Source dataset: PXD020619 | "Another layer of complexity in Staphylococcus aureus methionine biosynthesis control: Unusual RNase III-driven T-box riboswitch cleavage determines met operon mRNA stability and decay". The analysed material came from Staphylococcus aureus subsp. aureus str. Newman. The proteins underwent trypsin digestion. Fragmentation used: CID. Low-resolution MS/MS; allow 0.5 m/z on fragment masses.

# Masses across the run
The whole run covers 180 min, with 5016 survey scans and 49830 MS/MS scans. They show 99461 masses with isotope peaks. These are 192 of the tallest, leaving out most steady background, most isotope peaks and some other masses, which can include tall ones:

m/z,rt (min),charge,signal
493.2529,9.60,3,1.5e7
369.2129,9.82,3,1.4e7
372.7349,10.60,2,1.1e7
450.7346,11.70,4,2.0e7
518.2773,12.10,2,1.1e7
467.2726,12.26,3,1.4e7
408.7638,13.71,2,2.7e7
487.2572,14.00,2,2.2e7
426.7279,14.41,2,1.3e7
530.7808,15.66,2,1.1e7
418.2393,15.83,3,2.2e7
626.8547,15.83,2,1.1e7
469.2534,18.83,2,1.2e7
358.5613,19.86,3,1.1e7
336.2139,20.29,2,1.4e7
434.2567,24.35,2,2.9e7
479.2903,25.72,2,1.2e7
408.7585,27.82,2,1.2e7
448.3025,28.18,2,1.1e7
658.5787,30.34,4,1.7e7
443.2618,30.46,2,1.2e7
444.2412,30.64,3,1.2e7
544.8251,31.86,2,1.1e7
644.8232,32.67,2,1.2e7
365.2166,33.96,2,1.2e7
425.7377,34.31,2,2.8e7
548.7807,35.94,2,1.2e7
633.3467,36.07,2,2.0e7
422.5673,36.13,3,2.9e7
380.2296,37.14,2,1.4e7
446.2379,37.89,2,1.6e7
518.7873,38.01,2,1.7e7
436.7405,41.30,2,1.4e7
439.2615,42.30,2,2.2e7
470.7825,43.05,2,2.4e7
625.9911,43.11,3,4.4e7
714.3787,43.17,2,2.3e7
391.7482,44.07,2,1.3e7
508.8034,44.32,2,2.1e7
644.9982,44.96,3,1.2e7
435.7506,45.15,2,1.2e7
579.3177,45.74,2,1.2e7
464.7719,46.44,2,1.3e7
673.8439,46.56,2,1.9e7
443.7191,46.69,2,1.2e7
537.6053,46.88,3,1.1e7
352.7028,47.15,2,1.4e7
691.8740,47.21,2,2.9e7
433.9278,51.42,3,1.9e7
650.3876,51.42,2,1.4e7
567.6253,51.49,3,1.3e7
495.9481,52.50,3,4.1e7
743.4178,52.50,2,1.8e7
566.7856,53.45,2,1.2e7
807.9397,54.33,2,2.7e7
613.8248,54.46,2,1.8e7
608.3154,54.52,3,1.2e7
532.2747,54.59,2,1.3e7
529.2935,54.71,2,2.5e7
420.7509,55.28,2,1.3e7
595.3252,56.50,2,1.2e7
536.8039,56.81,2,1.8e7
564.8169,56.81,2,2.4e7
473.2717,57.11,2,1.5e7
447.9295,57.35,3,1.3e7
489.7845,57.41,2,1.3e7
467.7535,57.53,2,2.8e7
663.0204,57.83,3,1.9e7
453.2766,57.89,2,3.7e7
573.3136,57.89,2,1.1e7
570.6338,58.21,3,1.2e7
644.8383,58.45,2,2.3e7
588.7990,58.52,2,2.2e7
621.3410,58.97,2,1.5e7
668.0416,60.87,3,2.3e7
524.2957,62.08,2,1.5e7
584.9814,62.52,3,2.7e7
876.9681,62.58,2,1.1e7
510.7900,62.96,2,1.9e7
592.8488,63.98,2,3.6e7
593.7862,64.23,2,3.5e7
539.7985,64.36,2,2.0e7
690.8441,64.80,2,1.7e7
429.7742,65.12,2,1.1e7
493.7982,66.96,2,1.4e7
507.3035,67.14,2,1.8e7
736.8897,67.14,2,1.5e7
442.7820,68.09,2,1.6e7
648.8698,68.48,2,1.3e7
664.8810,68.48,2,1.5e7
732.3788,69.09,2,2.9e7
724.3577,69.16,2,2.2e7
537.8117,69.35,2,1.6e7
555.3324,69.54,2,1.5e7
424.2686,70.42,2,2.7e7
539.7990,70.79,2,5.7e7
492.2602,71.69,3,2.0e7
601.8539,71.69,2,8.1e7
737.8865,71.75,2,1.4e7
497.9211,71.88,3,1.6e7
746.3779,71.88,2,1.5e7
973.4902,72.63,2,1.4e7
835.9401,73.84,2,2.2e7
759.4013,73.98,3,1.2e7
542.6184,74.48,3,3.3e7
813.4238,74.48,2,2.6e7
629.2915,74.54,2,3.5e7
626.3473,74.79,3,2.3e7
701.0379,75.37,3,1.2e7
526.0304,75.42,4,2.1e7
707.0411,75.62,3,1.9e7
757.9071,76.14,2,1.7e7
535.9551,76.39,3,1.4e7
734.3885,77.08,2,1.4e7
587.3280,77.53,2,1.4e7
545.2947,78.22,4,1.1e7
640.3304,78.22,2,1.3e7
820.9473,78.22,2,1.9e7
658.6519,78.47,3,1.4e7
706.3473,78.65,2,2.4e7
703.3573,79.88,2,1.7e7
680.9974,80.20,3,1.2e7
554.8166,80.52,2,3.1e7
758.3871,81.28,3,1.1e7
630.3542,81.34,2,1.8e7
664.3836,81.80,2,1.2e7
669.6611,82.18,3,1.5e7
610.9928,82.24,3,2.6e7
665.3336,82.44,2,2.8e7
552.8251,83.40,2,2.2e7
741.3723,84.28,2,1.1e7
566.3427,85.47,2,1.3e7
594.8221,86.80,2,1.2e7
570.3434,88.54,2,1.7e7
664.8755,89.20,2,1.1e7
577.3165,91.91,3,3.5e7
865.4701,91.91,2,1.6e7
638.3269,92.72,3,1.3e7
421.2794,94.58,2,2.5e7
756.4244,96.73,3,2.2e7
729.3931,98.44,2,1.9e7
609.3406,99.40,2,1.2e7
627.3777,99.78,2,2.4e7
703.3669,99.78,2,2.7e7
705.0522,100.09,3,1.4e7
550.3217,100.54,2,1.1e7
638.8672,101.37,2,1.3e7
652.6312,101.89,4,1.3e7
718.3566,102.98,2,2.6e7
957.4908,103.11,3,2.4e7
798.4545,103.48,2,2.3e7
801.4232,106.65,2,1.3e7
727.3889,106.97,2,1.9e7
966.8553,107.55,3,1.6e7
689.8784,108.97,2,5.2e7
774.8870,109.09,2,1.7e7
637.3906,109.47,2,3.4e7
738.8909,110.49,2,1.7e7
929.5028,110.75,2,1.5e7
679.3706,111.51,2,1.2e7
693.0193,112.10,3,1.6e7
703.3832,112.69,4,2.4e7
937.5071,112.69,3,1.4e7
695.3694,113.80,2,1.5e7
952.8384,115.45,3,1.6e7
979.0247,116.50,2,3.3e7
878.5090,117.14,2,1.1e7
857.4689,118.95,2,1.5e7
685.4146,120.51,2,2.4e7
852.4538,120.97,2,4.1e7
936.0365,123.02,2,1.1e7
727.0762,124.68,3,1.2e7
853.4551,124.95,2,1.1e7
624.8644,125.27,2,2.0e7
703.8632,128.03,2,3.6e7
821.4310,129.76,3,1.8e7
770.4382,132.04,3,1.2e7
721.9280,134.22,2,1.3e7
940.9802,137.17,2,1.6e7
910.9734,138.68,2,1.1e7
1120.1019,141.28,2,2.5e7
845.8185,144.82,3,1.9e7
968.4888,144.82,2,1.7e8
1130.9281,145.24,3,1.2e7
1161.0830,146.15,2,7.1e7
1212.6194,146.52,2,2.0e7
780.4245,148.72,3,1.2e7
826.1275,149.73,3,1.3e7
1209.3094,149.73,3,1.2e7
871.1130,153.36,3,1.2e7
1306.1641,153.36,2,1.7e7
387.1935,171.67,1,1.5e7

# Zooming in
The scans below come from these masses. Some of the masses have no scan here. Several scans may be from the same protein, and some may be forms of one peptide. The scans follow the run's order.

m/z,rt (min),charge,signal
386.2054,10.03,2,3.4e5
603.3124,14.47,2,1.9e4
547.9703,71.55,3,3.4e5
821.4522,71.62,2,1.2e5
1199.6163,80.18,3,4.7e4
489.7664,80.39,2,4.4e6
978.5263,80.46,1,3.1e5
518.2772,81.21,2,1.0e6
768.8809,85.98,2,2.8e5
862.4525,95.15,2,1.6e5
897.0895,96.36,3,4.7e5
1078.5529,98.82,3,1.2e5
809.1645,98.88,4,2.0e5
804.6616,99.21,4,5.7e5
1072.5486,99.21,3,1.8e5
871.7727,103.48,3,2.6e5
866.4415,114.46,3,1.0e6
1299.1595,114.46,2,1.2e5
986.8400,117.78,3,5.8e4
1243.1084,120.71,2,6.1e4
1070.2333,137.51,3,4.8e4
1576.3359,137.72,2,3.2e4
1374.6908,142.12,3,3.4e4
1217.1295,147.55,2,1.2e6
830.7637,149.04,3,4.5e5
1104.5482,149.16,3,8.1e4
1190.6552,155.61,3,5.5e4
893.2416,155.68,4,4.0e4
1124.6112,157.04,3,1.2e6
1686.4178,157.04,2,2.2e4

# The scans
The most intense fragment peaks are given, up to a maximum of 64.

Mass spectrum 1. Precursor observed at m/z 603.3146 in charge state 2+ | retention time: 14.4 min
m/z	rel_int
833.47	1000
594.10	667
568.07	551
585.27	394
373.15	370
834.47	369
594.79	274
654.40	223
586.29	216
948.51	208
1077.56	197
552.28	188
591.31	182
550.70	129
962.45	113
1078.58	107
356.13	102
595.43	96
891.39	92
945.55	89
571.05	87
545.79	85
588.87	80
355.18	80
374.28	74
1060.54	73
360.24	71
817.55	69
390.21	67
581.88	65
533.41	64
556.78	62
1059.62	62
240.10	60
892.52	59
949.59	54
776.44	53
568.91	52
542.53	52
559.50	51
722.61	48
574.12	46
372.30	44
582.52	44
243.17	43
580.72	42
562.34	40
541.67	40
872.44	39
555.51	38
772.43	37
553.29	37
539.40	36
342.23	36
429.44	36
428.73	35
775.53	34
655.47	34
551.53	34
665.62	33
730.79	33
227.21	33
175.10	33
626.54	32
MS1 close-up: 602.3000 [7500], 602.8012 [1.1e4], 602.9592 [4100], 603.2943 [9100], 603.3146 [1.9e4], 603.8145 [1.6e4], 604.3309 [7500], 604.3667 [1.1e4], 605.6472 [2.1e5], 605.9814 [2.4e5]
Ion assignments: y4 at 552.28, y7 +PAI at 833.47, y8 +D at 948.51, y9 +E at 1077.56, y9++ at 539.40, b3 +KED at 373.15, b6 +PAI at 654.40, b7 +Y at 817.55, b8 +Q at 945.55, y2-H2O at 243.17, y3-NH3 at 372.30, y9-NH3 at 1060.54, b2-H2O at 240.10, b3-H2O at 355.18, b3-NH3 at 356.13, parent-H2O++ at 594.10, b3 13C at 374.28, y4 13C at 553.29, b6 13C at 655.47, y7 13C at 834.47, y8 13C at 949.59, y9 13C at 1078.58
Putative peptide: KEDPAIYQNK [near certain]
Protein: Amino acid permease family protein (NWMN_2500, A0A0H3KAL1)

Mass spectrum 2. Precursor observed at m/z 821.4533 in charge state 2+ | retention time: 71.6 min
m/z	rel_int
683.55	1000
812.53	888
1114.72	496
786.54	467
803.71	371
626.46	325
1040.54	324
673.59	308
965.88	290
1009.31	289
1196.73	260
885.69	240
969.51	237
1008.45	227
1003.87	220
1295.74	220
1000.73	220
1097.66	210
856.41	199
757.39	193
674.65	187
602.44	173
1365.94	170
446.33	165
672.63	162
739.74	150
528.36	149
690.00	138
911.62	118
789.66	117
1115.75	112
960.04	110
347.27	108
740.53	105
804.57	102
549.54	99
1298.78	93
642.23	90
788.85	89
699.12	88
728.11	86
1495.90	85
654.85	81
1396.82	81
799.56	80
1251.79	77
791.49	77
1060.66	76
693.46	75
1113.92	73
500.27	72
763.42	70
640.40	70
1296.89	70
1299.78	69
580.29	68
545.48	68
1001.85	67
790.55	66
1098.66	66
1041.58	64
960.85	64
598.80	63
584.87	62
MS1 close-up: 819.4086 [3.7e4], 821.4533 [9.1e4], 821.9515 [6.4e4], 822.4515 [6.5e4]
Ion assignments: y3 +TVK at 347.27, y4 +V at 446.33, y5 +V at 545.48, y6 +G at 602.44, y7 +A at 673.59, y8 +L at 786.54, y9 +V at 885.69, y10 +D at 1000.73, y11 +N at 1114.72, y12 +H at 1251.79, y12++ at 626.46, y13++ +G at 654.85, y14 +G at 1365.94, y14++ at 683.55, b5 at 528.36, b6 +N at 642.23, b7 +D at 757.39, b8 +V at 856.41, b9 +L at 969.51, b10 +A at 1040.54, b12 +GV at 1196.73, b12++ at 598.80, b13 +V at 1295.74, b14 +T at 1396.82, b14++ at 699.12, b15 +V at 1495.90, a5 at 500.27, b11 or y11-NH3 at 1097.66, parent-H2O++ at 812.53, y10 13C at 1001.85, b10 13C at 1041.58, y11 13C at 1115.75, b13 13C at 1296.89
Putative peptide: YIGGHNDVLAGVVTVK [near certain]
Protein: homocysteine desulfhydrase (NWMN_0351, A0A0H3KEB2)

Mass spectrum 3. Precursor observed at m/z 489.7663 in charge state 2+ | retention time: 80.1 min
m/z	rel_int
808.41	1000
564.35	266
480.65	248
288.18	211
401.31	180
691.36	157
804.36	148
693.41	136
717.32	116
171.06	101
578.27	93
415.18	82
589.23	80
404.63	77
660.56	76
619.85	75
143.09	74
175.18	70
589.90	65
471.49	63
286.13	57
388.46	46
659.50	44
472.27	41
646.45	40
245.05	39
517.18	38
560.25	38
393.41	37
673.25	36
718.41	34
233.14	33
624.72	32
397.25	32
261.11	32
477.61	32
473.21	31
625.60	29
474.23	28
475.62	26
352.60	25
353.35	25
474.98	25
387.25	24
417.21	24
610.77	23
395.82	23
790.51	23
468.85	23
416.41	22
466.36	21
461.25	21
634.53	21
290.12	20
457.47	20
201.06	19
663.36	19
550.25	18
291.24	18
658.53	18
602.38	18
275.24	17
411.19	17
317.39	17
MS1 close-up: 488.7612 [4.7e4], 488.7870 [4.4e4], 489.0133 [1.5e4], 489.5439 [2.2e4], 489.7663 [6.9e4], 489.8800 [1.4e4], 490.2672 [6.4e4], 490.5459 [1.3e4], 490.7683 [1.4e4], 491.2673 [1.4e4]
Ion assignments: y1 +R at 175.18, y2 +I at 288.18, y3 +L at 401.31, y4 +Y at 564.35, y5 +E at 693.41, y6 +D at 808.41, y7++ +I at 461.25, b2 +GI at 171.06, b3 +D at 286.13, b4 +E at 415.18, b5 +Y at 578.27, b6 +L at 691.36, b7 +I at 804.36, b4-H2O at 397.25, b5-H2O at 560.25, b6-H2O at 673.25, a2 at 143.09, parent-H2O++ at 480.65
Putative peptide: GIDEYLIR [near certain]
Protein: homocysteine desulfhydrase (NWMN_0351, A0A0H3KEB2)

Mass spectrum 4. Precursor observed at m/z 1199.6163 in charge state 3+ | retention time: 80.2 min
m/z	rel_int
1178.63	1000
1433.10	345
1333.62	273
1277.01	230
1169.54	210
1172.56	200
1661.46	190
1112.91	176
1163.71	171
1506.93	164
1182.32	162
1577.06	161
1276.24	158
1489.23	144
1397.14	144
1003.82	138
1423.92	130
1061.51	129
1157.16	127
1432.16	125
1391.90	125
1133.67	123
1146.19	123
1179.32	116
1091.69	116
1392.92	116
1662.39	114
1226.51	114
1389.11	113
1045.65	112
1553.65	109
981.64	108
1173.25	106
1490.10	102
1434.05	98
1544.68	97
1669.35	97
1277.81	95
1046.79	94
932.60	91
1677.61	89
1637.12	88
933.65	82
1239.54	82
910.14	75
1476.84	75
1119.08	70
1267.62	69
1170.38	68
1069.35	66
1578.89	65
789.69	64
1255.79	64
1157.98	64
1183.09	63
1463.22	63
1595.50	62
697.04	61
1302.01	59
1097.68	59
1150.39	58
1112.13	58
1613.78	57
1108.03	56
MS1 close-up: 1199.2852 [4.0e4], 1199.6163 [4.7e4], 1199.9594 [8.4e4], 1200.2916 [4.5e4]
Ion assignments: y12 at 1391.90, y13 +N[+0.9840] at 1506.93, y14++ +A at 789.69, y20++ at 1061.51, y22++ +TD at 1169.54, y23++ +L at 1226.51, y27++ at 1433.10, y28++ +L at 1489.23, y29++ +Q at 1553.65, y31++ +DT at 1661.46, y31+++ at 1108.03, b8 at 932.60, b9 +I at 1045.65, b28++ at 1463.22, b31++ +YKH at 1677.61, y10-H2O at 1163.71, y25++ or b25++ at 1333.62, b9 13C at 1046.79, y12 13C at 1392.92
Putative peptide: M[+15.9949]KDTQLAQITLTDDSTGAIAN[+0.9840]PIHLSTAYKHPK [long shot]
Protein: homocysteine desulfhydrase (NWMN_0351, A0A0H3KEB2), if the peptide is right

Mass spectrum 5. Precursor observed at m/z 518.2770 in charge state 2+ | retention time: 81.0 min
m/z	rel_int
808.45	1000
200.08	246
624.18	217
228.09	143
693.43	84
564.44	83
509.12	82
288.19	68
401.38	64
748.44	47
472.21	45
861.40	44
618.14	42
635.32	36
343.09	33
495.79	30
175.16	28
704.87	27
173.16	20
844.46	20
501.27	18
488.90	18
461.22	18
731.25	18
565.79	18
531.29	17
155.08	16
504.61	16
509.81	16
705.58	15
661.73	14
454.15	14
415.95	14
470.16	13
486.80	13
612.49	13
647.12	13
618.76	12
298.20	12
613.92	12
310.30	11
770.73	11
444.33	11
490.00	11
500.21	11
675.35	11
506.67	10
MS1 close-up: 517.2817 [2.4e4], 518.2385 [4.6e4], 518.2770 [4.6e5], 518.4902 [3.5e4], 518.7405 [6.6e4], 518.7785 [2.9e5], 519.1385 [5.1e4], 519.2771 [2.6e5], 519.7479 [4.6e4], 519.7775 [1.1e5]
Relative to scan 3, this peptide measures about 57.02 Da heavier. The peaks in common include that scan's y1, y2, y3, y4, y5 and y6. Moved by the same mass: scan 3's b2 to 228.09, b3 to 343.09, b4 to 472.21, b5 to 635.32, b6 to 748.44.
Ion assignments: y1 +R at 175.16, y2 +I at 288.19, y3 +L at 401.38, y4 +Y at 564.44, y5 +E at 693.43, y6 +D at 808.45, b2 +[+57.0215]-GI at 228.09, b3 +D at 343.09, b4 +E at 472.21, b5 +Y at 635.32, b6 +L at 748.44, b7 +I at 861.40, a2 at 200.08, parent-H2O++ at 509.12
Putative peptide: [+57.0215]-GIDEYLIR [likely]
Protein: homocysteine desulfhydrase (NWMN_0351, A0A0H3KEB2), if the peptide is right

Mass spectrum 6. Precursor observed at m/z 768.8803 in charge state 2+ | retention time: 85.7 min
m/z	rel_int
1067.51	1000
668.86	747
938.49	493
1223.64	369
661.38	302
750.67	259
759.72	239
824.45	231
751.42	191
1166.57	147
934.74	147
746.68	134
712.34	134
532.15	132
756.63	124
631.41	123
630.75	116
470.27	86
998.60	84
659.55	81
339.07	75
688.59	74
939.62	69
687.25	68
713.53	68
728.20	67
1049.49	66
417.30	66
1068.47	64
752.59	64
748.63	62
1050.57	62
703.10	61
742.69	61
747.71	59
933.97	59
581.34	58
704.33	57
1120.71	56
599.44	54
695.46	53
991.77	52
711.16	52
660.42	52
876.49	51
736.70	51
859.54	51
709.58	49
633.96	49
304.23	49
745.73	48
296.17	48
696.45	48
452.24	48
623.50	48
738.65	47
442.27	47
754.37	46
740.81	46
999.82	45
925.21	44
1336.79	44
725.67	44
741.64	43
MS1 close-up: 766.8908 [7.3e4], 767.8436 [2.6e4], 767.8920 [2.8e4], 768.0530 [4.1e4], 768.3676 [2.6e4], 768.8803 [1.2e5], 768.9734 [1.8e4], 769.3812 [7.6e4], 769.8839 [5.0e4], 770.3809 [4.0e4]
Ion assignments: y2 +ER at 304.23, y3 +I at 417.30, y4 +D at 532.15, y5 +E at 661.38, y6 +Y at 824.45, y7 +N at 938.49, y8 +E at 1067.51, y9 +V at 1166.57, y10 +G at 1223.64, y11 +L at 1336.79, y11++ at 668.86, y12++ +S at 712.34, b5 at 470.27, b6 +E at 599.44, b8 +NY at 876.49, b10 +ED at 1120.71, y8-H2O at 1049.49, b3-H2O at 296.17, b6-H2O at 581.34, b7-H2O at 695.46, b8-NH3 at 859.54, a5 at 442.27, parent-H2O++ at 759.72, y7 13C at 939.62, y8 13C at 1068.47
Putative peptide: LSLGVENYEDIER [near certain]
Protein: homocysteine desulfhydrase (NWMN_0351, A0A0H3KEB2)

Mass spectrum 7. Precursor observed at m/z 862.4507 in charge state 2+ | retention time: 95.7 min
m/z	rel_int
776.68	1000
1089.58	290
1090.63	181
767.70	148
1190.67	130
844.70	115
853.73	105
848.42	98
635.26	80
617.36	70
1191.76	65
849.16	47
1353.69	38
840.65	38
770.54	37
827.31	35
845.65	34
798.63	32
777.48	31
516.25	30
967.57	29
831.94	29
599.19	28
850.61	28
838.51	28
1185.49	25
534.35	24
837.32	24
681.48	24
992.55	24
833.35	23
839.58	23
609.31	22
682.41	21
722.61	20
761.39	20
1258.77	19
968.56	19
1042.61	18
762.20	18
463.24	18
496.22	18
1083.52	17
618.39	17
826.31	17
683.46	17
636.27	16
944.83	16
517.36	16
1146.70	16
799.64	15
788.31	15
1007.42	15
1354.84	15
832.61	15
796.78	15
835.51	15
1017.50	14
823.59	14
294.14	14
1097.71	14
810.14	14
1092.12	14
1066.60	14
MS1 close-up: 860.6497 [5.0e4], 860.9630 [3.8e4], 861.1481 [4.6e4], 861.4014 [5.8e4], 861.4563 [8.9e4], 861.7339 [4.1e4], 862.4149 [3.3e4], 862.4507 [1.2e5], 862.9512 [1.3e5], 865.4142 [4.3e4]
Ion assignments: y5 at 609.31, y6 +I at 722.61, y9 +GNV at 992.55, y10 +P at 1089.58, y11 +T at 1190.67, y12 +Y at 1353.69, y14++ +PT at 776.68, b5 at 534.35, b6 +T at 635.26, y14-H2O++ at 767.70, b5-H2O at 516.25, b6-H2O at 617.36, parent-H2O++ at 853.73, b6-H2O 13C at 618.39, b6 13C at 636.27, y10 13C at 1090.63, y11 13C at 1191.76, y12 13C at 1354.84
Putative peptide: ATPTYTPGNVILSDFK [near certain]
Protein: Phage major head protein (NWMN_0294, A0A0H3K6S6)

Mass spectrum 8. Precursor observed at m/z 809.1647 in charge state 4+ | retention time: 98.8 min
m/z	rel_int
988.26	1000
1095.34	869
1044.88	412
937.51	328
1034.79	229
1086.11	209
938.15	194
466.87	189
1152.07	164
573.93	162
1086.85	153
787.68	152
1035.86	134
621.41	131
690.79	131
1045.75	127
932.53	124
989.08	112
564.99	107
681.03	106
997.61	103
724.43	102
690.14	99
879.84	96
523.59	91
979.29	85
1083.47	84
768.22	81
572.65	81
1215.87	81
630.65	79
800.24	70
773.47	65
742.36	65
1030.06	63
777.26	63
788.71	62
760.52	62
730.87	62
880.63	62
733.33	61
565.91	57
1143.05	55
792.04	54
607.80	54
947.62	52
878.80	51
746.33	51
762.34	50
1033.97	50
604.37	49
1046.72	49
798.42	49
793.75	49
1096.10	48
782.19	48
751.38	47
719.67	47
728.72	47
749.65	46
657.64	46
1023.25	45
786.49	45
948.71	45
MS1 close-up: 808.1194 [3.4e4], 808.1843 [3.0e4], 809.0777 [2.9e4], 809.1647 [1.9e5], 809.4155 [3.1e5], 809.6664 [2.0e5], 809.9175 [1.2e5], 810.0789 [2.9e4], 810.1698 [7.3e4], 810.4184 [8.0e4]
Ion assignments: y10++ at 572.65, y17++ at 879.84, y18++ +D at 937.51, y19++ +T at 988.26, y20++ +L at 1044.88, y21++ +T at 1095.34, y23++ +QI at 1215.87, b6 at 733.33, b9++ +AQI at 523.59, b10++ +T at 573.93, b12++ +LT at 681.03, y19-H2O++ at 979.29, y21-H2O++ at 1086.11, b7-H2O at 786.49, b8++ or y8++ at 466.87, y8 or b8 at 932.53
Putative peptide: M[+15.9949]KDTQLAQITLTDDSTGAIANPIHLSTAYK [very likely]
Protein: homocysteine desulfhydrase (NWMN_0351, A0A0H3KEB2)

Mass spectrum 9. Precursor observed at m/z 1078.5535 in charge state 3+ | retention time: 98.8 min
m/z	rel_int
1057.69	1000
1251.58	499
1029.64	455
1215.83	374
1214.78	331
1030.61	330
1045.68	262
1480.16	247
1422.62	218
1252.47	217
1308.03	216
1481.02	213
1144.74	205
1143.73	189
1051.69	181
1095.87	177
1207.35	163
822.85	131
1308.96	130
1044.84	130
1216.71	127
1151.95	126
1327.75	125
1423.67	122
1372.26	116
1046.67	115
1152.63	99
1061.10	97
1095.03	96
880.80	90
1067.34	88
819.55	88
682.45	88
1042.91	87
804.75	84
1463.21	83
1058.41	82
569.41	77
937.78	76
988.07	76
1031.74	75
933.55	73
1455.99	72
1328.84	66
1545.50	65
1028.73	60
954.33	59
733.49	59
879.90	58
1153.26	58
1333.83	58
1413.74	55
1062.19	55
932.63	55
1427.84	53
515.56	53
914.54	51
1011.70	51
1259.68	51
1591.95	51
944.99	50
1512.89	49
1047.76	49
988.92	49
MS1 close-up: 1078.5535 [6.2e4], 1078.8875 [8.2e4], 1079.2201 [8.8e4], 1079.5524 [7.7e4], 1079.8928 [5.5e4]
The same neutral mass as scan 8, at another charge and at about the same time. Recurring here: that scan's b6, y18++, y19++, y20++ and y23++.
Ion assignments: y5 at 569.41, y6 +L at 682.45, y7 +H at 819.55, y9 +PI at 1029.64, y9++ at 515.56, y10 +N at 1143.73, y11 +A at 1214.78, y12 +I at 1327.75, y14 +GA at 1455.99, y16++ +ST at 822.85, y18++ +DD at 937.78, y19++ +T at 988.07, y20++ +L at 1044.84, y23++ +QIT at 1215.83, y24++ +A at 1251.58, y25++ +L at 1308.03, y27++ +TQ at 1422.62, y28++ +D at 1480.16, b6 at 733.49, b9 +AQI at 1045.68, b11 +TL at 1259.68, b18++ at 954.33, b28++ at 1463.21, y9-H2O at 1011.70, y22++ or b22++ at 1151.95, y9 13C at 1030.61, b9 13C at 1046.67, y12 13C at 1328.84
Putative peptide: M[+15.9949]KDTQLAQITLTDDSTGAIANPIHLSTAYK [near certain]
Protein: homocysteine desulfhydrase (NWMN_0351, A0A0H3KEB2)

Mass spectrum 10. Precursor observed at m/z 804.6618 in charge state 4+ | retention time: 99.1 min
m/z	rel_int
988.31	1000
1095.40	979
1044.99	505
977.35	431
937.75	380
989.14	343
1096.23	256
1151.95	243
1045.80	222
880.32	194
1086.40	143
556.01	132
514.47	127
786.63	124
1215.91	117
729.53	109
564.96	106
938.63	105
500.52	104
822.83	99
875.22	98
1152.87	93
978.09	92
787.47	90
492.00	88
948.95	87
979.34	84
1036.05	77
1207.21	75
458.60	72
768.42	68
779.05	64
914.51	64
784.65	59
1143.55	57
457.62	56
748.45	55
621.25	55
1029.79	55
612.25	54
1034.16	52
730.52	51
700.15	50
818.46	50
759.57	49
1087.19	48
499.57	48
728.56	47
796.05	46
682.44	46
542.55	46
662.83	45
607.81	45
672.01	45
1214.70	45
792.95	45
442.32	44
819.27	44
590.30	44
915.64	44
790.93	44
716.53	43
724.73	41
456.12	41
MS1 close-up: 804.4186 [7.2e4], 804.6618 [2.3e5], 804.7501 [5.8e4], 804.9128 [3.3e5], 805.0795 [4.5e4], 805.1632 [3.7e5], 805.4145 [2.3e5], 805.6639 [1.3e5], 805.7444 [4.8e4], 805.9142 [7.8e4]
Ion assignments: y6 at 682.44, y10 at 1143.55, y11 +A at 1214.70, y15++ at 779.05, y16++ +S at 822.83, y17++ +D at 880.32, y18++ +D at 937.75, y19++ +T at 988.31, y20++ +L at 1044.99, y21++ +T at 1095.40, y22++ +I at 1151.95, y23++ +Q at 1215.91, b9++ at 514.47, b10++ +T at 564.96, b13++ +LTD at 729.53
Putative peptide: M[+15.9949]KD[-18.0106]TQLAQITLTDDSTGAIANPIHLSTAYK [toss-up] / M[+15.9949]KDT[-18.0106]QLAQITLTDDSTGAIANPIHLSTAYK [toss-up]
The site of the modification is ambiguous.
Protein: homocysteine desulfhydrase (NWMN_0351, A0A0H3KEB2)

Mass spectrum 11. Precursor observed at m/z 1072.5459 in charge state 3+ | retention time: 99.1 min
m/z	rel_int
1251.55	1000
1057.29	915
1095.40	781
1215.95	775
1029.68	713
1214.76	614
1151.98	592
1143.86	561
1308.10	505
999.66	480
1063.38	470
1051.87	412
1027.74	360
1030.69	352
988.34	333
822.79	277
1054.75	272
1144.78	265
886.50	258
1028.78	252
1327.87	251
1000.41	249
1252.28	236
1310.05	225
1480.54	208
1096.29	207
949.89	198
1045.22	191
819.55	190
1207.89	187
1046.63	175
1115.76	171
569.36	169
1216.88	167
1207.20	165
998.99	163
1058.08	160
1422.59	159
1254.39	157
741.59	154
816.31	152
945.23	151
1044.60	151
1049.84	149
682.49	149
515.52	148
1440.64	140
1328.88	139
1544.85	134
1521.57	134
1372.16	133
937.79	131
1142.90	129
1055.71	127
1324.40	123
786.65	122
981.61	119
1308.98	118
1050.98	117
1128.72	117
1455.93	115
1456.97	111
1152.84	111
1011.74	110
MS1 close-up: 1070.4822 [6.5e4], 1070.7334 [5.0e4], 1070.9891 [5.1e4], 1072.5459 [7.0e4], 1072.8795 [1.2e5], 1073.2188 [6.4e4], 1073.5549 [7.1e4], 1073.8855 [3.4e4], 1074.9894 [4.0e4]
Relative to scan 8, the neutral mass is about 18.01 Da lighter. Recurring here: that scan's y18++, y19++, y20++, y21++ and y23++.
Ion assignments: y5 at 569.36, y6 +L at 682.49, y7 +H at 819.55, y9 +PI at 1029.68, y9++ at 515.52, y10 +N at 1143.86, y11 +A at 1214.76, y12 +I at 1327.87, y14 +GA at 1455.93, y16++ +ST at 822.79, y18++ +DD at 937.79, y19++ +T at 988.34, y20++ +L at 1044.60, y21++ +T at 1095.40, y22++ +I at 1151.98, y23++ +Q at 1215.95, y24++ +A at 1251.55, y25++ +L at 1308.10, y26++ +Q at 1372.16, y27++ +T at 1422.59, b9 at 1027.74, b10 +T at 1128.72, b18++ at 945.23, b25++ at 1324.40, a8 at 886.50, a9 at 999.66, a14 at 1544.85, b22++ or y22-H2O++ at 1142.90, b9 13C at 1028.78, y9 13C at 1030.69, y10 13C at 1144.78, y12 13C at 1328.88, y14 13C at 1456.97
Putative peptide: M[+15.9949]KD[-18.0106]TQLAQITLTDDSTGAIANPIHLSTAYK [toss-up] / M[+15.9949]KDT[-18.0106]QLAQITLTDDSTGAIANPIHLSTAYK [long shot]
The site of the modification is ambiguous.
Protein: homocysteine desulfhydrase (NWMN_0351, A0A0H3KEB2)

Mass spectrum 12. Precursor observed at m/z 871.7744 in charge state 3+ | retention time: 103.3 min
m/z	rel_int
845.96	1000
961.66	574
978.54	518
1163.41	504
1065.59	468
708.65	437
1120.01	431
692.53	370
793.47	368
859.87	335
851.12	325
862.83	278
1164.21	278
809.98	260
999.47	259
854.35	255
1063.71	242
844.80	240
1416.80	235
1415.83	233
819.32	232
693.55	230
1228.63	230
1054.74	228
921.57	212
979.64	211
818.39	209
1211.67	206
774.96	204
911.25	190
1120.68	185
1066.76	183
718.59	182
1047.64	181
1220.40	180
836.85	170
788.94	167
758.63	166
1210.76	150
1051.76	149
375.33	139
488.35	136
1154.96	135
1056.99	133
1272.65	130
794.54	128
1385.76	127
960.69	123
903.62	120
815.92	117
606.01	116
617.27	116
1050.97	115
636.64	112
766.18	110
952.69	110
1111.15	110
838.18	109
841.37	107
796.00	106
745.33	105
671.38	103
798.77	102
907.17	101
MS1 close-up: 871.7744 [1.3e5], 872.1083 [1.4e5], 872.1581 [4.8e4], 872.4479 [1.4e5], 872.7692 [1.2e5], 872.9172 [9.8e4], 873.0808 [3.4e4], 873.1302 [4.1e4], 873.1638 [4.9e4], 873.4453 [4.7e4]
Ion assignments: y3 +SLR at 375.33, y4 +L at 488.35, y6 +GM[+15.9949] at 692.53, y7 +T at 793.47, y8 +Q at 921.57, y9 +G at 978.54, y10 +S at 1065.59, y11 +Y at 1228.63, y12++ +L at 671.38, b5 at 617.27, b6 +Q at 745.33, b11 at 1272.65, b12 +L at 1385.76, b13++ +Y at 774.96, b14++ +S at 818.39, b16++ +GQ at 911.25, b17++ +T at 961.66, b19++ +GM[+15.9949] at 1063.71, b20++ +L at 1120.01, b22++ +SL at 1220.40, y11-H2O++ at 606.01, b15-H2O++ at 838.18, b17-H2O++ at 952.69, b19-H2O++ at 1054.74, b20-H2O++ at 1111.15, y21++ or b21++ at 1163.41, y7 13C at 794.54, y9 13C at 979.64, y10 13C at 1066.76
Putative peptide: KC[+57.0215]QSLQAIDEVLYSGQTGM[+15.9949]LSLR [near certain]
Protein: homocysteine desulfhydrase (NWMN_0351, A0A0H3KEB2)

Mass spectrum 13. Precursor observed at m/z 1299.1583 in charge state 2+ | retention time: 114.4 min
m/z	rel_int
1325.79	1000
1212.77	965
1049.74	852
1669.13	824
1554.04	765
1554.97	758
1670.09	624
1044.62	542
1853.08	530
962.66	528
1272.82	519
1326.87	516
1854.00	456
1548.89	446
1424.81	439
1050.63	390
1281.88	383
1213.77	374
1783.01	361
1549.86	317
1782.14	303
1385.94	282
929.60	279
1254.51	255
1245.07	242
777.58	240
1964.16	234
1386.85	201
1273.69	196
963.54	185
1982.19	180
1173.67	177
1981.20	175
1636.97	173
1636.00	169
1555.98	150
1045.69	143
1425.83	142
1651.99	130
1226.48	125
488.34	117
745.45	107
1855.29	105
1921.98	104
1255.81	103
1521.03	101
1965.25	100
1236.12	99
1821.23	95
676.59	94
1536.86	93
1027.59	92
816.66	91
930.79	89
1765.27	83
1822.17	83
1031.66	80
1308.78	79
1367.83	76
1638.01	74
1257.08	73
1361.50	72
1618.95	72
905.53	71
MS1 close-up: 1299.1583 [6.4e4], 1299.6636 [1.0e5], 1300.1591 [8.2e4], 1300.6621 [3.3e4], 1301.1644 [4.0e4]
Against scan 12, the neutral mass is about 16.00 Da lighter. The peaks in common include scan 12's b6, b11, b12 and y4. Moved by the same mass: that scan's y6 to 676.59, y7 to 777.58, y8 to 905.53, y9 to 962.66, y10 to 1049.74.
Ion assignments: y4 at 488.34, y6 +GM at 676.59, y7 +T at 777.58, y8 +Q at 905.53, y9 +G at 962.66, y10 +S at 1049.74, y11 +Y at 1212.77, y12 +L at 1325.79, y13 +V at 1424.81, y14 +E at 1554.04, y15 +D at 1669.13, y16 +I at 1782.14, y17 +A at 1853.08, y18 +Q at 1981.20, b6 at 745.45, b7 +A at 816.66, b8 +I at 929.60, b9 +D at 1044.62, b10 +E at 1173.67, b11 +V at 1272.82, b12 +L at 1385.94, b13 +Y at 1548.89, b14 +S at 1636.00, b17 +GQT at 1921.98, y10-H2O at 1031.66, y12-NH3 at 1308.78, y14-NH3 at 1536.86, y15-NH3 at 1651.99, y18-NH3 at 1964.16, y22-H2O++ at 1226.48, b9-NH3 at 1027.59, b11-NH3 at 1255.81, b12-H2O at 1367.83, b14-NH3 at 1618.95, b8 13C at 930.79, y9 13C at 963.54, b9 13C at 1045.69, y10 13C at 1050.63, y11 13C at 1213.77, b11 13C at 1273.69, y12 13C at 1326.87, b12 13C at 1386.85, y13 13C at 1425.83, b13 13C at 1549.86, y14 13C at 1554.97, b14 13C at 1636.97, y15 13C at 1670.09, y16 13C at 1783.01, y17 13C at 1854.00, y18-NH3 13C at 1965.25, y18 13C at 1982.19
Putative peptide: KC[+57.0215]QSLQAIDEVLYSGQTGMLSLR [near certain]
Protein: homocysteine desulfhydrase (NWMN_0351, A0A0H3KEB2)

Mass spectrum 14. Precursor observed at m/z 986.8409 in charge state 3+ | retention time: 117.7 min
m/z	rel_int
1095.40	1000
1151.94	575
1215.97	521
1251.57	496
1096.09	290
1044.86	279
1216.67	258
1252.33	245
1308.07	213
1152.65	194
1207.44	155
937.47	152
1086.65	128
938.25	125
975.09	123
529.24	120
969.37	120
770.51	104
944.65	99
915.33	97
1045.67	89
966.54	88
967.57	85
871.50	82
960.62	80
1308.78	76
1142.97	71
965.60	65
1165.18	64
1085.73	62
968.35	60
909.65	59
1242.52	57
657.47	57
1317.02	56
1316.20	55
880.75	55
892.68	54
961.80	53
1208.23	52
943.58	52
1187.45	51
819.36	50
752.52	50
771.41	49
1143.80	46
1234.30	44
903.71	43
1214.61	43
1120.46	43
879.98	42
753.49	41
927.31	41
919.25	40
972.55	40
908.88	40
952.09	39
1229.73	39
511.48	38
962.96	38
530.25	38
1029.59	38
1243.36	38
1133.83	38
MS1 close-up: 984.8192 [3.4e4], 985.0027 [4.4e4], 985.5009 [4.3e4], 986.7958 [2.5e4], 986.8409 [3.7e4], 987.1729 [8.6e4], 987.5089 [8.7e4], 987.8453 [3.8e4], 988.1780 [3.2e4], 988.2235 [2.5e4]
Relative to scan 8, the neutral mass is about 275.13 Da lighter. Shared peaks include scan 8's y17++, y18++, y20++, y21++ and y23++.
Ion assignments: y7 at 819.36, y9 +PI at 1029.59, y11 +AN at 1214.61, y17++ at 879.98, y18++ +D at 937.47, y20++ +LT at 1044.86, y21++ +T at 1095.40, y22++ +I at 1151.94, y23++ +Q at 1215.97, y24++ +A at 1251.57, y25++ +L at 1308.07, b5 at 529.24, b6 +Q at 657.47, b7 +I at 770.51, b8 +T at 871.50, b10 +LT at 1085.73, b19++ at 965.60, b9-H2O at 966.54, b5 13C at 530.25, b7 13C at 771.41
Putative peptide: DTQLAQITLTDDSTGAIANPIHLSTAYK [very likely]
Protein: homocysteine desulfhydrase (NWMN_0351, A0A0H3KEB2)

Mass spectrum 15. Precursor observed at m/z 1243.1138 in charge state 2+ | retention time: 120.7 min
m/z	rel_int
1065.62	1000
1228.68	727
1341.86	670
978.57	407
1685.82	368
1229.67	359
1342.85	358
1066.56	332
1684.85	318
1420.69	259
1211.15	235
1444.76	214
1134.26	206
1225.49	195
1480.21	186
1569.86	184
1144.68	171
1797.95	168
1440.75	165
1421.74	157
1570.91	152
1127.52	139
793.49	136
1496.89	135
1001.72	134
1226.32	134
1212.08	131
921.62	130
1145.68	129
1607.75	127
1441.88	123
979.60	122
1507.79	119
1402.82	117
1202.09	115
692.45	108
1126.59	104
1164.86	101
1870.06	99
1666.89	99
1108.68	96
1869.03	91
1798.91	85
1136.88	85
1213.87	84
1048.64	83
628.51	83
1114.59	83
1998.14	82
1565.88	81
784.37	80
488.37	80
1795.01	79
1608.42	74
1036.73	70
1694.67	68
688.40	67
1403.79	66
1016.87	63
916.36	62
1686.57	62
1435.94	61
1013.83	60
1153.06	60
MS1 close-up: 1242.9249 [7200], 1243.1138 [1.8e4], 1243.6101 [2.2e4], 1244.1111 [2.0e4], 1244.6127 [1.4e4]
Against scan 12, the neutral mass is about 128.09 Da lighter. The peaks in common include that scan's y4, y6, y7, y8, y9, y10 and y11. Moved by the same mass: that scan's b11 to 1144.68 (b10 here).
Ion assignments: y4 at 488.37, y6 +GM[+15.9949] at 692.45, y7 +T at 793.49, y8 +Q at 921.62, y9 +G at 978.57, y10 +S at 1065.62, y11 +Y at 1228.68, y12 +L at 1341.86, y13 +V at 1440.75, y14 +E at 1569.86, y15 +D at 1684.85, y16 +I at 1797.95, y17 +A at 1869.03, b6 at 688.40, b8 +ID at 916.36, b10 +EV at 1144.68, b12 +LY at 1420.69, b13 +S at 1507.79, y10-NH3 at 1048.64, y15-H2O at 1666.89, b7-NH3 at 784.37, b10-H2O at 1126.59, b10-NH3 at 1127.52, b12-H2O at 1402.82, y9 13C at 979.60, y10 13C at 1066.56, b10 13C at 1145.68, y11 13C at 1229.67, y12 13C at 1342.85, b12 13C at 1421.74, y13 13C at 1441.88, y14 13C at 1570.91, y15 13C at 1685.82, y16 13C at 1798.91, y17 13C at 1870.06
Putative peptide: C[+57.0215]QSLQAIDEVLYSGQTGM[+15.9949]LSLR [very likely]
Protein: homocysteine desulfhydrase (NWMN_0351, A0A0H3KEB2)

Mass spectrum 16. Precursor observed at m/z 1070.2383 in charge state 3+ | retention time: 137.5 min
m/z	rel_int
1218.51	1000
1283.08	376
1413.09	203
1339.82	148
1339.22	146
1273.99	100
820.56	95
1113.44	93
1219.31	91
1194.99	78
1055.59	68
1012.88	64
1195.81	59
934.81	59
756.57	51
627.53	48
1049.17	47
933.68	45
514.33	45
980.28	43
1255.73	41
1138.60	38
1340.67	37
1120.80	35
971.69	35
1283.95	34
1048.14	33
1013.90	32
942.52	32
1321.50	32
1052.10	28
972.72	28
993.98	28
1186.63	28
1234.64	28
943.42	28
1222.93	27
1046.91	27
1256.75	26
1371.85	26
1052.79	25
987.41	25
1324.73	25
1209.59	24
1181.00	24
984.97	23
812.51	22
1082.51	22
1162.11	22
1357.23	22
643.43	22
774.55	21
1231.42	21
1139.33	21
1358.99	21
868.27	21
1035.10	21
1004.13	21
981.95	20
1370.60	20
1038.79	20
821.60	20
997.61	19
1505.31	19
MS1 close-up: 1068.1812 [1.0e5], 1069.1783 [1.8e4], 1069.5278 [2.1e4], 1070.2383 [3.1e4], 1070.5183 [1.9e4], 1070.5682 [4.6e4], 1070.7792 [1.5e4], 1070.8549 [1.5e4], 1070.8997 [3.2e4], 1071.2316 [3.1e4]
Ion assignments: y7 at 971.69, y9 +VK[+57.0215] at 1255.73, y16++ at 1012.88, y18++ +SN at 1113.44, y20++ +PI at 1218.51, y21++ +E at 1283.08, y22++ +I at 1339.22, y23++ +F at 1413.09, b7 at 774.55, y21-H2O++ at 1273.99, b6-H2O at 627.53, b7-H2O at 756.57, y9 13C at 1256.75
Putative peptide: TVALFIEPISNPQMIAIDVK[+57.0215]PYYQLC[+57.0215]K [long shot]
Protein: homocysteine desulfhydrase (NWMN_0351, A0A0H3KEB2), if the peptide is right

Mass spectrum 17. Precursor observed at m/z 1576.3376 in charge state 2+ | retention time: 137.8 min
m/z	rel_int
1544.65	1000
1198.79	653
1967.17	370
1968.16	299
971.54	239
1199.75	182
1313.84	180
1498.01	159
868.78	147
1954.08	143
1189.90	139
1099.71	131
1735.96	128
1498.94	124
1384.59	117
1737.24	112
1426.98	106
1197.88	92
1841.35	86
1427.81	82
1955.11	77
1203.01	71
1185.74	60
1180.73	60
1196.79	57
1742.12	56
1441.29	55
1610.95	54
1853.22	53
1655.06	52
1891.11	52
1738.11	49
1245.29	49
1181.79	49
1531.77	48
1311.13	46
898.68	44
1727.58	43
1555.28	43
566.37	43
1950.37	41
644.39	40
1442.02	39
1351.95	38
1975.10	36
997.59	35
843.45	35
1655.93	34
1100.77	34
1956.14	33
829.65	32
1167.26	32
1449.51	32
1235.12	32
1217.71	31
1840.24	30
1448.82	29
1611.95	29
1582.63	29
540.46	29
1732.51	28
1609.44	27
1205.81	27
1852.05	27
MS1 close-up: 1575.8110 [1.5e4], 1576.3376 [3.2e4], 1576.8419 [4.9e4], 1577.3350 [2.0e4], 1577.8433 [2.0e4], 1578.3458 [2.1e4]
Ion assignments: y7 at 971.54, y8 +K at 1099.71, y9 +V at 1198.79, y10 +D at 1313.84, y11 +I at 1426.98, y12 +A at 1498.01, y13 +I at 1610.95, y14 +M at 1742.12, y16 +PQ at 1967.17, y20++ at 1189.90, y23++ +FIE at 1384.59, b11 at 1185.74, b15 at 1655.06, b18 +AID at 1954.08, y15-H2O at 1852.05, y15-NH3 at 1853.22, y8 13C at 1100.77, y9 13C at 1199.75, y11 13C at 1427.81, y12 13C at 1498.94, y13 13C at 1611.95, b15 13C at 1655.93, b18 13C at 1955.11, y16 13C at 1968.16
Putative peptide: TVALFIEPISNPQMIAIDVKPYYQLC[+57.0215]K [very likely]
Protein: homocysteine desulfhydrase (NWMN_0351, A0A0H3KEB2)

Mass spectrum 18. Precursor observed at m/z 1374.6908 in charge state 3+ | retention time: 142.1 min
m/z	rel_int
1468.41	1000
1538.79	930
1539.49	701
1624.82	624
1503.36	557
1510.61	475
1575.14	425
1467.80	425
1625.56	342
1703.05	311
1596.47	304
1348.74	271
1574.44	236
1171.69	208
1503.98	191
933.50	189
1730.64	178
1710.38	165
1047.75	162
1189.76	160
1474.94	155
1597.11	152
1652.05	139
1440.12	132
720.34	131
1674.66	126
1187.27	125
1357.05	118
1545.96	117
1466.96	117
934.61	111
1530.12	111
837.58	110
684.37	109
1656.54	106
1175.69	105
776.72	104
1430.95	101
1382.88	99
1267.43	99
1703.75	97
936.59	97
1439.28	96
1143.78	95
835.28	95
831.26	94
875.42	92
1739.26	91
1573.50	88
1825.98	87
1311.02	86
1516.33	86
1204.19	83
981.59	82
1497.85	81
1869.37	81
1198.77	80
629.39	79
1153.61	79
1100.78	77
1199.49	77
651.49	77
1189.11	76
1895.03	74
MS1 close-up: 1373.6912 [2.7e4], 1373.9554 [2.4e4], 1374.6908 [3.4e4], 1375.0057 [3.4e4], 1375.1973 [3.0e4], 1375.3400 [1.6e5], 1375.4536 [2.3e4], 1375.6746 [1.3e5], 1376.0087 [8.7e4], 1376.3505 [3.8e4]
Ion assignments: no assignments
Putative peptide: unidentified

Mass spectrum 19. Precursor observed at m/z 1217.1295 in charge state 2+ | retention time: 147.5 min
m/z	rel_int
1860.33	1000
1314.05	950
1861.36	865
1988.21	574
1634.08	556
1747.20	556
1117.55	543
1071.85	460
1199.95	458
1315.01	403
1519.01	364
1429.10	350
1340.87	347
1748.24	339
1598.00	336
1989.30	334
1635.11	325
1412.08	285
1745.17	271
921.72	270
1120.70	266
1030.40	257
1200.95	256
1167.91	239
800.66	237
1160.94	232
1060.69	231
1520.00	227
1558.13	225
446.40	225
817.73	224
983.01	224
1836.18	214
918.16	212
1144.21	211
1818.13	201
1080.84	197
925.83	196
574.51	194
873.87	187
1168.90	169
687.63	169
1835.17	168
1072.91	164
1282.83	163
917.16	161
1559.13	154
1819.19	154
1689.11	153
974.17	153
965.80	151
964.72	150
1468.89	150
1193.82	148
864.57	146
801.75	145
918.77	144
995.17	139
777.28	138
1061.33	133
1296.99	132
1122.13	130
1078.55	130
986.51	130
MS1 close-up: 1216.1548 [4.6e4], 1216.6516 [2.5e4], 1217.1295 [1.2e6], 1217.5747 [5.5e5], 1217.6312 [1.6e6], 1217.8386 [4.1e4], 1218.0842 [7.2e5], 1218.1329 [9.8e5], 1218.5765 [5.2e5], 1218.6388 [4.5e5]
Relative to scan 6, the neutral mass is about 896.50 Da heavier. Recurring here: that scan's b10. Shifted by that mass, divided by the ion's charge: scan 6's y3 to 1314.05 (y11 here), y4 to 1429.10 (y12 here), y5 to 1558.13 (y13 here), y7 to 1835.17 (y15 here), y11++ to 1117.55 (y19++ here).
Ion assignments: y4 at 446.40, y5 +Q at 574.51, y6 +I at 687.63, y7 +I at 800.66, y9 +RD at 1071.85, y11 +IE at 1314.05, y12 +D at 1429.10, y13 +E at 1558.13, y15 +NY at 1835.17, y15++ at 918.16, y19++ at 1117.55, y20++ +S at 1160.94, b10 at 1120.70, b13 +IER at 1519.01, b14 +D at 1634.08, b14++ at 817.73, b15 +I at 1747.20, b16 +I at 1860.33, b17 +Q at 1988.21, b18++ +A at 1030.40, y11-NH3 at 1296.99, y12-NH3 at 1412.08, y15-NH3 at 1818.13, y7 13C at 801.75, y9 13C at 1072.91, y11 13C at 1315.01, b13 13C at 1520.00, y13 13C at 1559.13, b14 13C at 1635.11, b15 13C at 1748.24, y15-NH3 13C at 1819.19, y15 13C at 1836.18, b16 13C at 1861.36, b17 13C at 1989.30
Putative peptide: LSLGVENYEDIERDIIQALDK [near certain]
Protein: homocysteine desulfhydrase (NWMN_0351, A0A0H3KEB2)

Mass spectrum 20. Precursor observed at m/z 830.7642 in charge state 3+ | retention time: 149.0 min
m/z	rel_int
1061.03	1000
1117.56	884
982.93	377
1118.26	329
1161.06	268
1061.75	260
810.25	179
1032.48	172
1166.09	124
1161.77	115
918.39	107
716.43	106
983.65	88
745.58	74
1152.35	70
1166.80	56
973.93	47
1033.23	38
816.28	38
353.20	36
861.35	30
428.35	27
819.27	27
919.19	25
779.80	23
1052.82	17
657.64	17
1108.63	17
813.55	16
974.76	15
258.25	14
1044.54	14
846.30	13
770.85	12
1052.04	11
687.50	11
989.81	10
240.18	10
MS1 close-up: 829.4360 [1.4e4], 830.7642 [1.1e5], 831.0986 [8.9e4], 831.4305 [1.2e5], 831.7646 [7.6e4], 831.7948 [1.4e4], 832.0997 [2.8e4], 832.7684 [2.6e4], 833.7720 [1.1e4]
Against scan 19, this peptide measures about 57.03 Da heavier. The peaks in common include scan 19's y15++, y19++ and y20++.
Ion assignments: y14++ at 861.35, y15++ +N at 918.39, y16++ +E at 982.93, y17++ +V at 1032.48, y19++ +LG at 1117.56, y20++ +S at 1161.06, b3-H2O at 353.20
Putative peptide: [+57.0215]-LSLGVENYEDIERDIIQALDK [likely]
Protein: homocysteine desulfhydrase (NWMN_0351, A0A0H3KEB2), if the peptide is right

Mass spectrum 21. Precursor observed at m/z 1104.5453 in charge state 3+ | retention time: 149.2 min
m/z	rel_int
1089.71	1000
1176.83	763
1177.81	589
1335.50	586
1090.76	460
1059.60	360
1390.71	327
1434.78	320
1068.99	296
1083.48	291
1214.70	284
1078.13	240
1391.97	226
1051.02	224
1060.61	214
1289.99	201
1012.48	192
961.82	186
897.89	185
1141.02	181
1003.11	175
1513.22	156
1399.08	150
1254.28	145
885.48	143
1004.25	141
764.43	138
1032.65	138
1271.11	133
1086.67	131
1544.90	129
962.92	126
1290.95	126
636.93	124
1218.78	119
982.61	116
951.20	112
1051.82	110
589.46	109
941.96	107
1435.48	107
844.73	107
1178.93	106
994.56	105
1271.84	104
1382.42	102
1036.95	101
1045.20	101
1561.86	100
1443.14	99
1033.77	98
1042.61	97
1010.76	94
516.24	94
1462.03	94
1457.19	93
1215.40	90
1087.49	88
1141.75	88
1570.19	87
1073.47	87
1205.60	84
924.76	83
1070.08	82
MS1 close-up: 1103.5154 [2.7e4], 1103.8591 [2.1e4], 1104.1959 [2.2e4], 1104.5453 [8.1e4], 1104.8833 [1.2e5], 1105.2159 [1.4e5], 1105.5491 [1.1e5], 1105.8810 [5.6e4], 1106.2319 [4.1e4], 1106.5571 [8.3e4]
Ion assignments: y6 at 764.43, y9 +PID at 1089.71, y10 +S at 1176.83, y11 +L at 1289.99, y12 +T at 1390.71, y13 +A at 1462.03, y19++ at 1083.48, y20++ +D at 1141.02, y22++ +LF at 1271.11, y24++ +QQ at 1399.08, y26+++ +LA at 994.56, b5 at 516.24, b8 +QQL at 885.48, b9 +F at 1032.65, b15++ at 897.89, b17++ +GA at 961.82, y11-H2O at 1271.84, b18-H2O++ at 1003.11, b19-H2O++ at 1059.60, b9 13C at 1033.77, y9 13C at 1090.76, y10 13C at 1177.81, y11 13C at 1290.95
Putative peptide: DESLAQQLFDFHNM[+15.9949]TGATLSPIDSYLLLR [very likely]
Protein: homocysteine desulfhydrase (NWMN_0351, A0A0H3KEB2)

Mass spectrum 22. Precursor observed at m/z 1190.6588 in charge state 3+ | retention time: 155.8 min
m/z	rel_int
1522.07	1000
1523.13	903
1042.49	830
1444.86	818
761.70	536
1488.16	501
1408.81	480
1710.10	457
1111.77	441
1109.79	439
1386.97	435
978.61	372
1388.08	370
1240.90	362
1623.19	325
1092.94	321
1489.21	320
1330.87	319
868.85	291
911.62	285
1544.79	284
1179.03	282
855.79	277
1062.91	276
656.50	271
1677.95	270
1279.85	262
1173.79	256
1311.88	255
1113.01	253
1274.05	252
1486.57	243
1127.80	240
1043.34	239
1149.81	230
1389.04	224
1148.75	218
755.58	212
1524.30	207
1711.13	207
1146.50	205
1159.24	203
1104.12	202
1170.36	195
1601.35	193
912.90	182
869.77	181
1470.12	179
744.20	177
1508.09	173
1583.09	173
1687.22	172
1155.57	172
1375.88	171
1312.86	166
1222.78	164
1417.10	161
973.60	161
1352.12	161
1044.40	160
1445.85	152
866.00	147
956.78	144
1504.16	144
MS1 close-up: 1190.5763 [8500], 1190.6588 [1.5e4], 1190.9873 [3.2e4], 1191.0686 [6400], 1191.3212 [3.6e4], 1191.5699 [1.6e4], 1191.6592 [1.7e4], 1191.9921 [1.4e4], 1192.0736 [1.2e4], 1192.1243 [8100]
Ion assignments: y6 at 656.50, y7 +V at 755.58, y8 +I at 868.85, y11 +GAD at 1111.77, y12 +E at 1240.90, y13 +A at 1311.88, y15 +PL at 1522.07, y15++ at 761.70, y16 +T at 1623.19, y17 +S at 1710.10, y17++ at 855.79, y20++ +PYL at 1042.49, y21++ +T at 1092.94, y29++ at 1544.79, y30++ +L at 1601.35, b9 at 911.62, b13 at 1386.97, b14 +T at 1488.16, b26++ at 1352.12, b30++ at 1583.09, b11-NH3 at 1109.79, b14-H2O at 1470.12, y23++ or y12-H2O at 1222.78, y8 13C at 869.77, y13 13C at 1312.86, b14 13C at 1489.21, y15 13C at 1523.13, y17 13C at 1711.13
Putative peptide: AKGLLSIIDNTFLTPYLSTPLAEGADIVLHSATK [near certain]
Protein: homocysteine desulfhydrase (NWMN_0351, A0A0H3KEB2)

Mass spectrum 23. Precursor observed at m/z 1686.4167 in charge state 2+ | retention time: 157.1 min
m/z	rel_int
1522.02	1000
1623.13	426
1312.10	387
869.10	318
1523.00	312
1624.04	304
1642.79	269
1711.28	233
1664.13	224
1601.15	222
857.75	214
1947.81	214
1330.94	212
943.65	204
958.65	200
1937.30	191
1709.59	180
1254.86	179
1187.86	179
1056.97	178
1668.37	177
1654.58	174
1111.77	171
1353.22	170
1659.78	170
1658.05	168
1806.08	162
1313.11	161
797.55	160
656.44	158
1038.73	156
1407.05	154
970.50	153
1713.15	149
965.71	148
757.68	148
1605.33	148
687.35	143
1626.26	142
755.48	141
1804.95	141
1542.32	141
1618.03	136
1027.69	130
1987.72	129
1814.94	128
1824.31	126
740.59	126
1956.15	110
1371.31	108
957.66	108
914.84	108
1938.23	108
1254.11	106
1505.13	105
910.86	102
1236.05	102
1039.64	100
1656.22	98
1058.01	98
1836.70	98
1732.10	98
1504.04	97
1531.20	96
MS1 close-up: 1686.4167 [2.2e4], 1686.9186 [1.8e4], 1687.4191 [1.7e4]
Ion assignments: y6 at 656.44, y7 +V at 755.48, y11 at 1111.77, y13 +AE at 1312.10, y15 +PL at 1522.02, y16 +T at 1623.13, y30++ at 1601.15, b11 at 1187.86, y9-H2O at 965.71, y15-H2O at 1504.04, b16-NH3 at 1732.10, y13 13C at 1313.11, y15 13C at 1523.00, y16 13C at 1624.04
Putative peptide: GLLSIIDNTFLTPYLSTPLAEGADIVLHSATK as its M+1 isotope [likely]
Protein: homocysteine desulfhydrase (NWMN_0351, A0A0H3KEB2), if the peptide is right

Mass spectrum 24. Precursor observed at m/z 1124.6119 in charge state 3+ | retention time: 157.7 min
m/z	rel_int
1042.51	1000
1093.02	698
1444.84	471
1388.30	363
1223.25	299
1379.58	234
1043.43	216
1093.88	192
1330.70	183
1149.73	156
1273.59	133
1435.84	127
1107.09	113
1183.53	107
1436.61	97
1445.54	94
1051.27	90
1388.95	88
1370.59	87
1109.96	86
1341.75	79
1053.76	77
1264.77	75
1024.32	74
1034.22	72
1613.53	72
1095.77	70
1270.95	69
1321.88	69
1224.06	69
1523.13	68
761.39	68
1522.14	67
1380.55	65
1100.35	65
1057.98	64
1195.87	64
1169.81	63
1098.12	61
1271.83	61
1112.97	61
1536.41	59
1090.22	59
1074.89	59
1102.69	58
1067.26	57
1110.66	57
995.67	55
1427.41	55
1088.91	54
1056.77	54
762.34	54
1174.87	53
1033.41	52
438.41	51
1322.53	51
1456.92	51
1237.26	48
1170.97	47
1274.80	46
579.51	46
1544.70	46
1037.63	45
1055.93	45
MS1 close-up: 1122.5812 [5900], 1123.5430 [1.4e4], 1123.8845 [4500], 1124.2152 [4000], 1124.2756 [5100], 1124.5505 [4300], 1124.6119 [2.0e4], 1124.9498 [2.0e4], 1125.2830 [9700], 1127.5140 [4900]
Ion assignments: no assignments
Putative peptide: unassigned

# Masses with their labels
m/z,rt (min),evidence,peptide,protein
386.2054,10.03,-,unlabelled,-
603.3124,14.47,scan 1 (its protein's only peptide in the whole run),KEDPAIYQNK,Amino acid permease family protein (A0A0H3KAL1) (rests on one peptide)
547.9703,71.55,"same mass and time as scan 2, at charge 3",YIGGHNDVLAGVVTVK,homocysteine desulfhydrase (A0A0H3KEB2)
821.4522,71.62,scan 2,YIGGHNDVLAGVVTVK,homocysteine desulfhydrase (A0A0H3KEB2)
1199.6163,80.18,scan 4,M[+15.9949]KDTQLAQITLTDDSTGAIAN[+0.9840]PIHLSTAYKHPK (only a guess),"homocysteine desulfhydrase (A0A0H3KEB2), if the peptide is right"
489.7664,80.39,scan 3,GIDEYLIR,homocysteine desulfhydrase (A0A0H3KEB2)
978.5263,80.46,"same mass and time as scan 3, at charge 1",GIDEYLIR,homocysteine desulfhydrase (A0A0H3KEB2)
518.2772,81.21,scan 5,[+57.0215]-GIDEYLIR (uncertain),"homocysteine desulfhydrase (A0A0H3KEB2), if the peptide is right"
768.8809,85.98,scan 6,LSLGVENYEDIER,homocysteine desulfhydrase (A0A0H3KEB2)
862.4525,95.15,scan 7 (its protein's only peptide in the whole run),ATPTYTPGNVILSDFK,Phage major head protein (A0A0H3K6S6) (rests on one peptide)
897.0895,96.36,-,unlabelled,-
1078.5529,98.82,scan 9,M[+15.9949]KDTQLAQITLTDDSTGAIANPIHLSTAYK,homocysteine desulfhydrase (A0A0H3KEB2)
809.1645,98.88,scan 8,M[+15.9949]KDTQLAQITLTDDSTGAIANPIHLSTAYK,homocysteine desulfhydrase (A0A0H3KEB2)
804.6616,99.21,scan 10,M[+15.9949]KD[-18.0106]TQLAQITLTDDSTGAIANPIHLSTAYK (site uncertain),homocysteine desulfhydrase (A0A0H3KEB2)
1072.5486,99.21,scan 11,M[+15.9949]KD[-18.0106]TQLAQITLTDDSTGAIANPIHLSTAYK (site uncertain),homocysteine desulfhydrase (A0A0H3KEB2)
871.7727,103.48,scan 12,KC[+57.0215]QSLQAIDEVLYSGQTGM[+15.9949]LSLR,homocysteine desulfhydrase (A0A0H3KEB2)
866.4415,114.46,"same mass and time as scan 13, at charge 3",KC[+57.0215]QSLQAIDEVLYSGQTGMLSLR,homocysteine desulfhydrase (A0A0H3KEB2)
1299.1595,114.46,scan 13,KC[+57.0215]QSLQAIDEVLYSGQTGMLSLR,homocysteine desulfhydrase (A0A0H3KEB2)
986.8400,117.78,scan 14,DTQLAQITLTDDSTGAIANPIHLSTAYK,homocysteine desulfhydrase (A0A0H3KEB2)
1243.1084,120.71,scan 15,C[+57.0215]QSLQAIDEVLYSGQTGM[+15.9949]LSLR,homocysteine desulfhydrase (A0A0H3KEB2)
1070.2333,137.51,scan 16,TVALFIEPISNPQMIAIDVK[+57.0215]PYYQLC[+57.0215]K (only a guess),"homocysteine desulfhydrase (A0A0H3KEB2), if the peptide is right"
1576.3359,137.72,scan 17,TVALFIEPISNPQMIAIDVKPYYQLC[+57.0215]K,homocysteine desulfhydrase (A0A0H3KEB2)
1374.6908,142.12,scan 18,unlabelled,-
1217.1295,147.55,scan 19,LSLGVENYEDIERDIIQALDK,homocysteine desulfhydrase (A0A0H3KEB2)
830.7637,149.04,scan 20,[+57.0215]-LSLGVENYEDIERDIIQALDK (uncertain),"homocysteine desulfhydrase (A0A0H3KEB2), if the peptide is right"
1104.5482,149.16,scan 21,DESLAQQLFDFHNM[+15.9949]TGATLSPIDSYLLLR,homocysteine desulfhydrase (A0A0H3KEB2)
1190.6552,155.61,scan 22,AKGLLSIIDNTFLTPYLSTPLAEGADIVLHSATK,homocysteine desulfhydrase (A0A0H3KEB2)
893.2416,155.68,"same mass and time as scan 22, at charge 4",AKGLLSIIDNTFLTPYLSTPLAEGADIVLHSATK,homocysteine desulfhydrase (A0A0H3KEB2)
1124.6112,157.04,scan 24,unlabelled,-
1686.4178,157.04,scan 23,GLLSIIDNTFLTPYLSTPLAEGADIVLHSATK as its M+1 isotope (uncertain),"homocysteine desulfhydrase (A0A0H3KEB2), if the peptide is right"

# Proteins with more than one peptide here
- Scans 2, 3, 6, 8, 9, 10, 11, 12, 13, 14, 15, 17, 19, 21 and 22: 11 peptides of homocysteine desulfhydrase (NWMN_0351, A0A0H3KEB2). These scans cover residues 1-30, 133-238, 260-282 and 332-360 of its 367 residues. Scans 4, 5, 16, 20 and 23 may belong here too.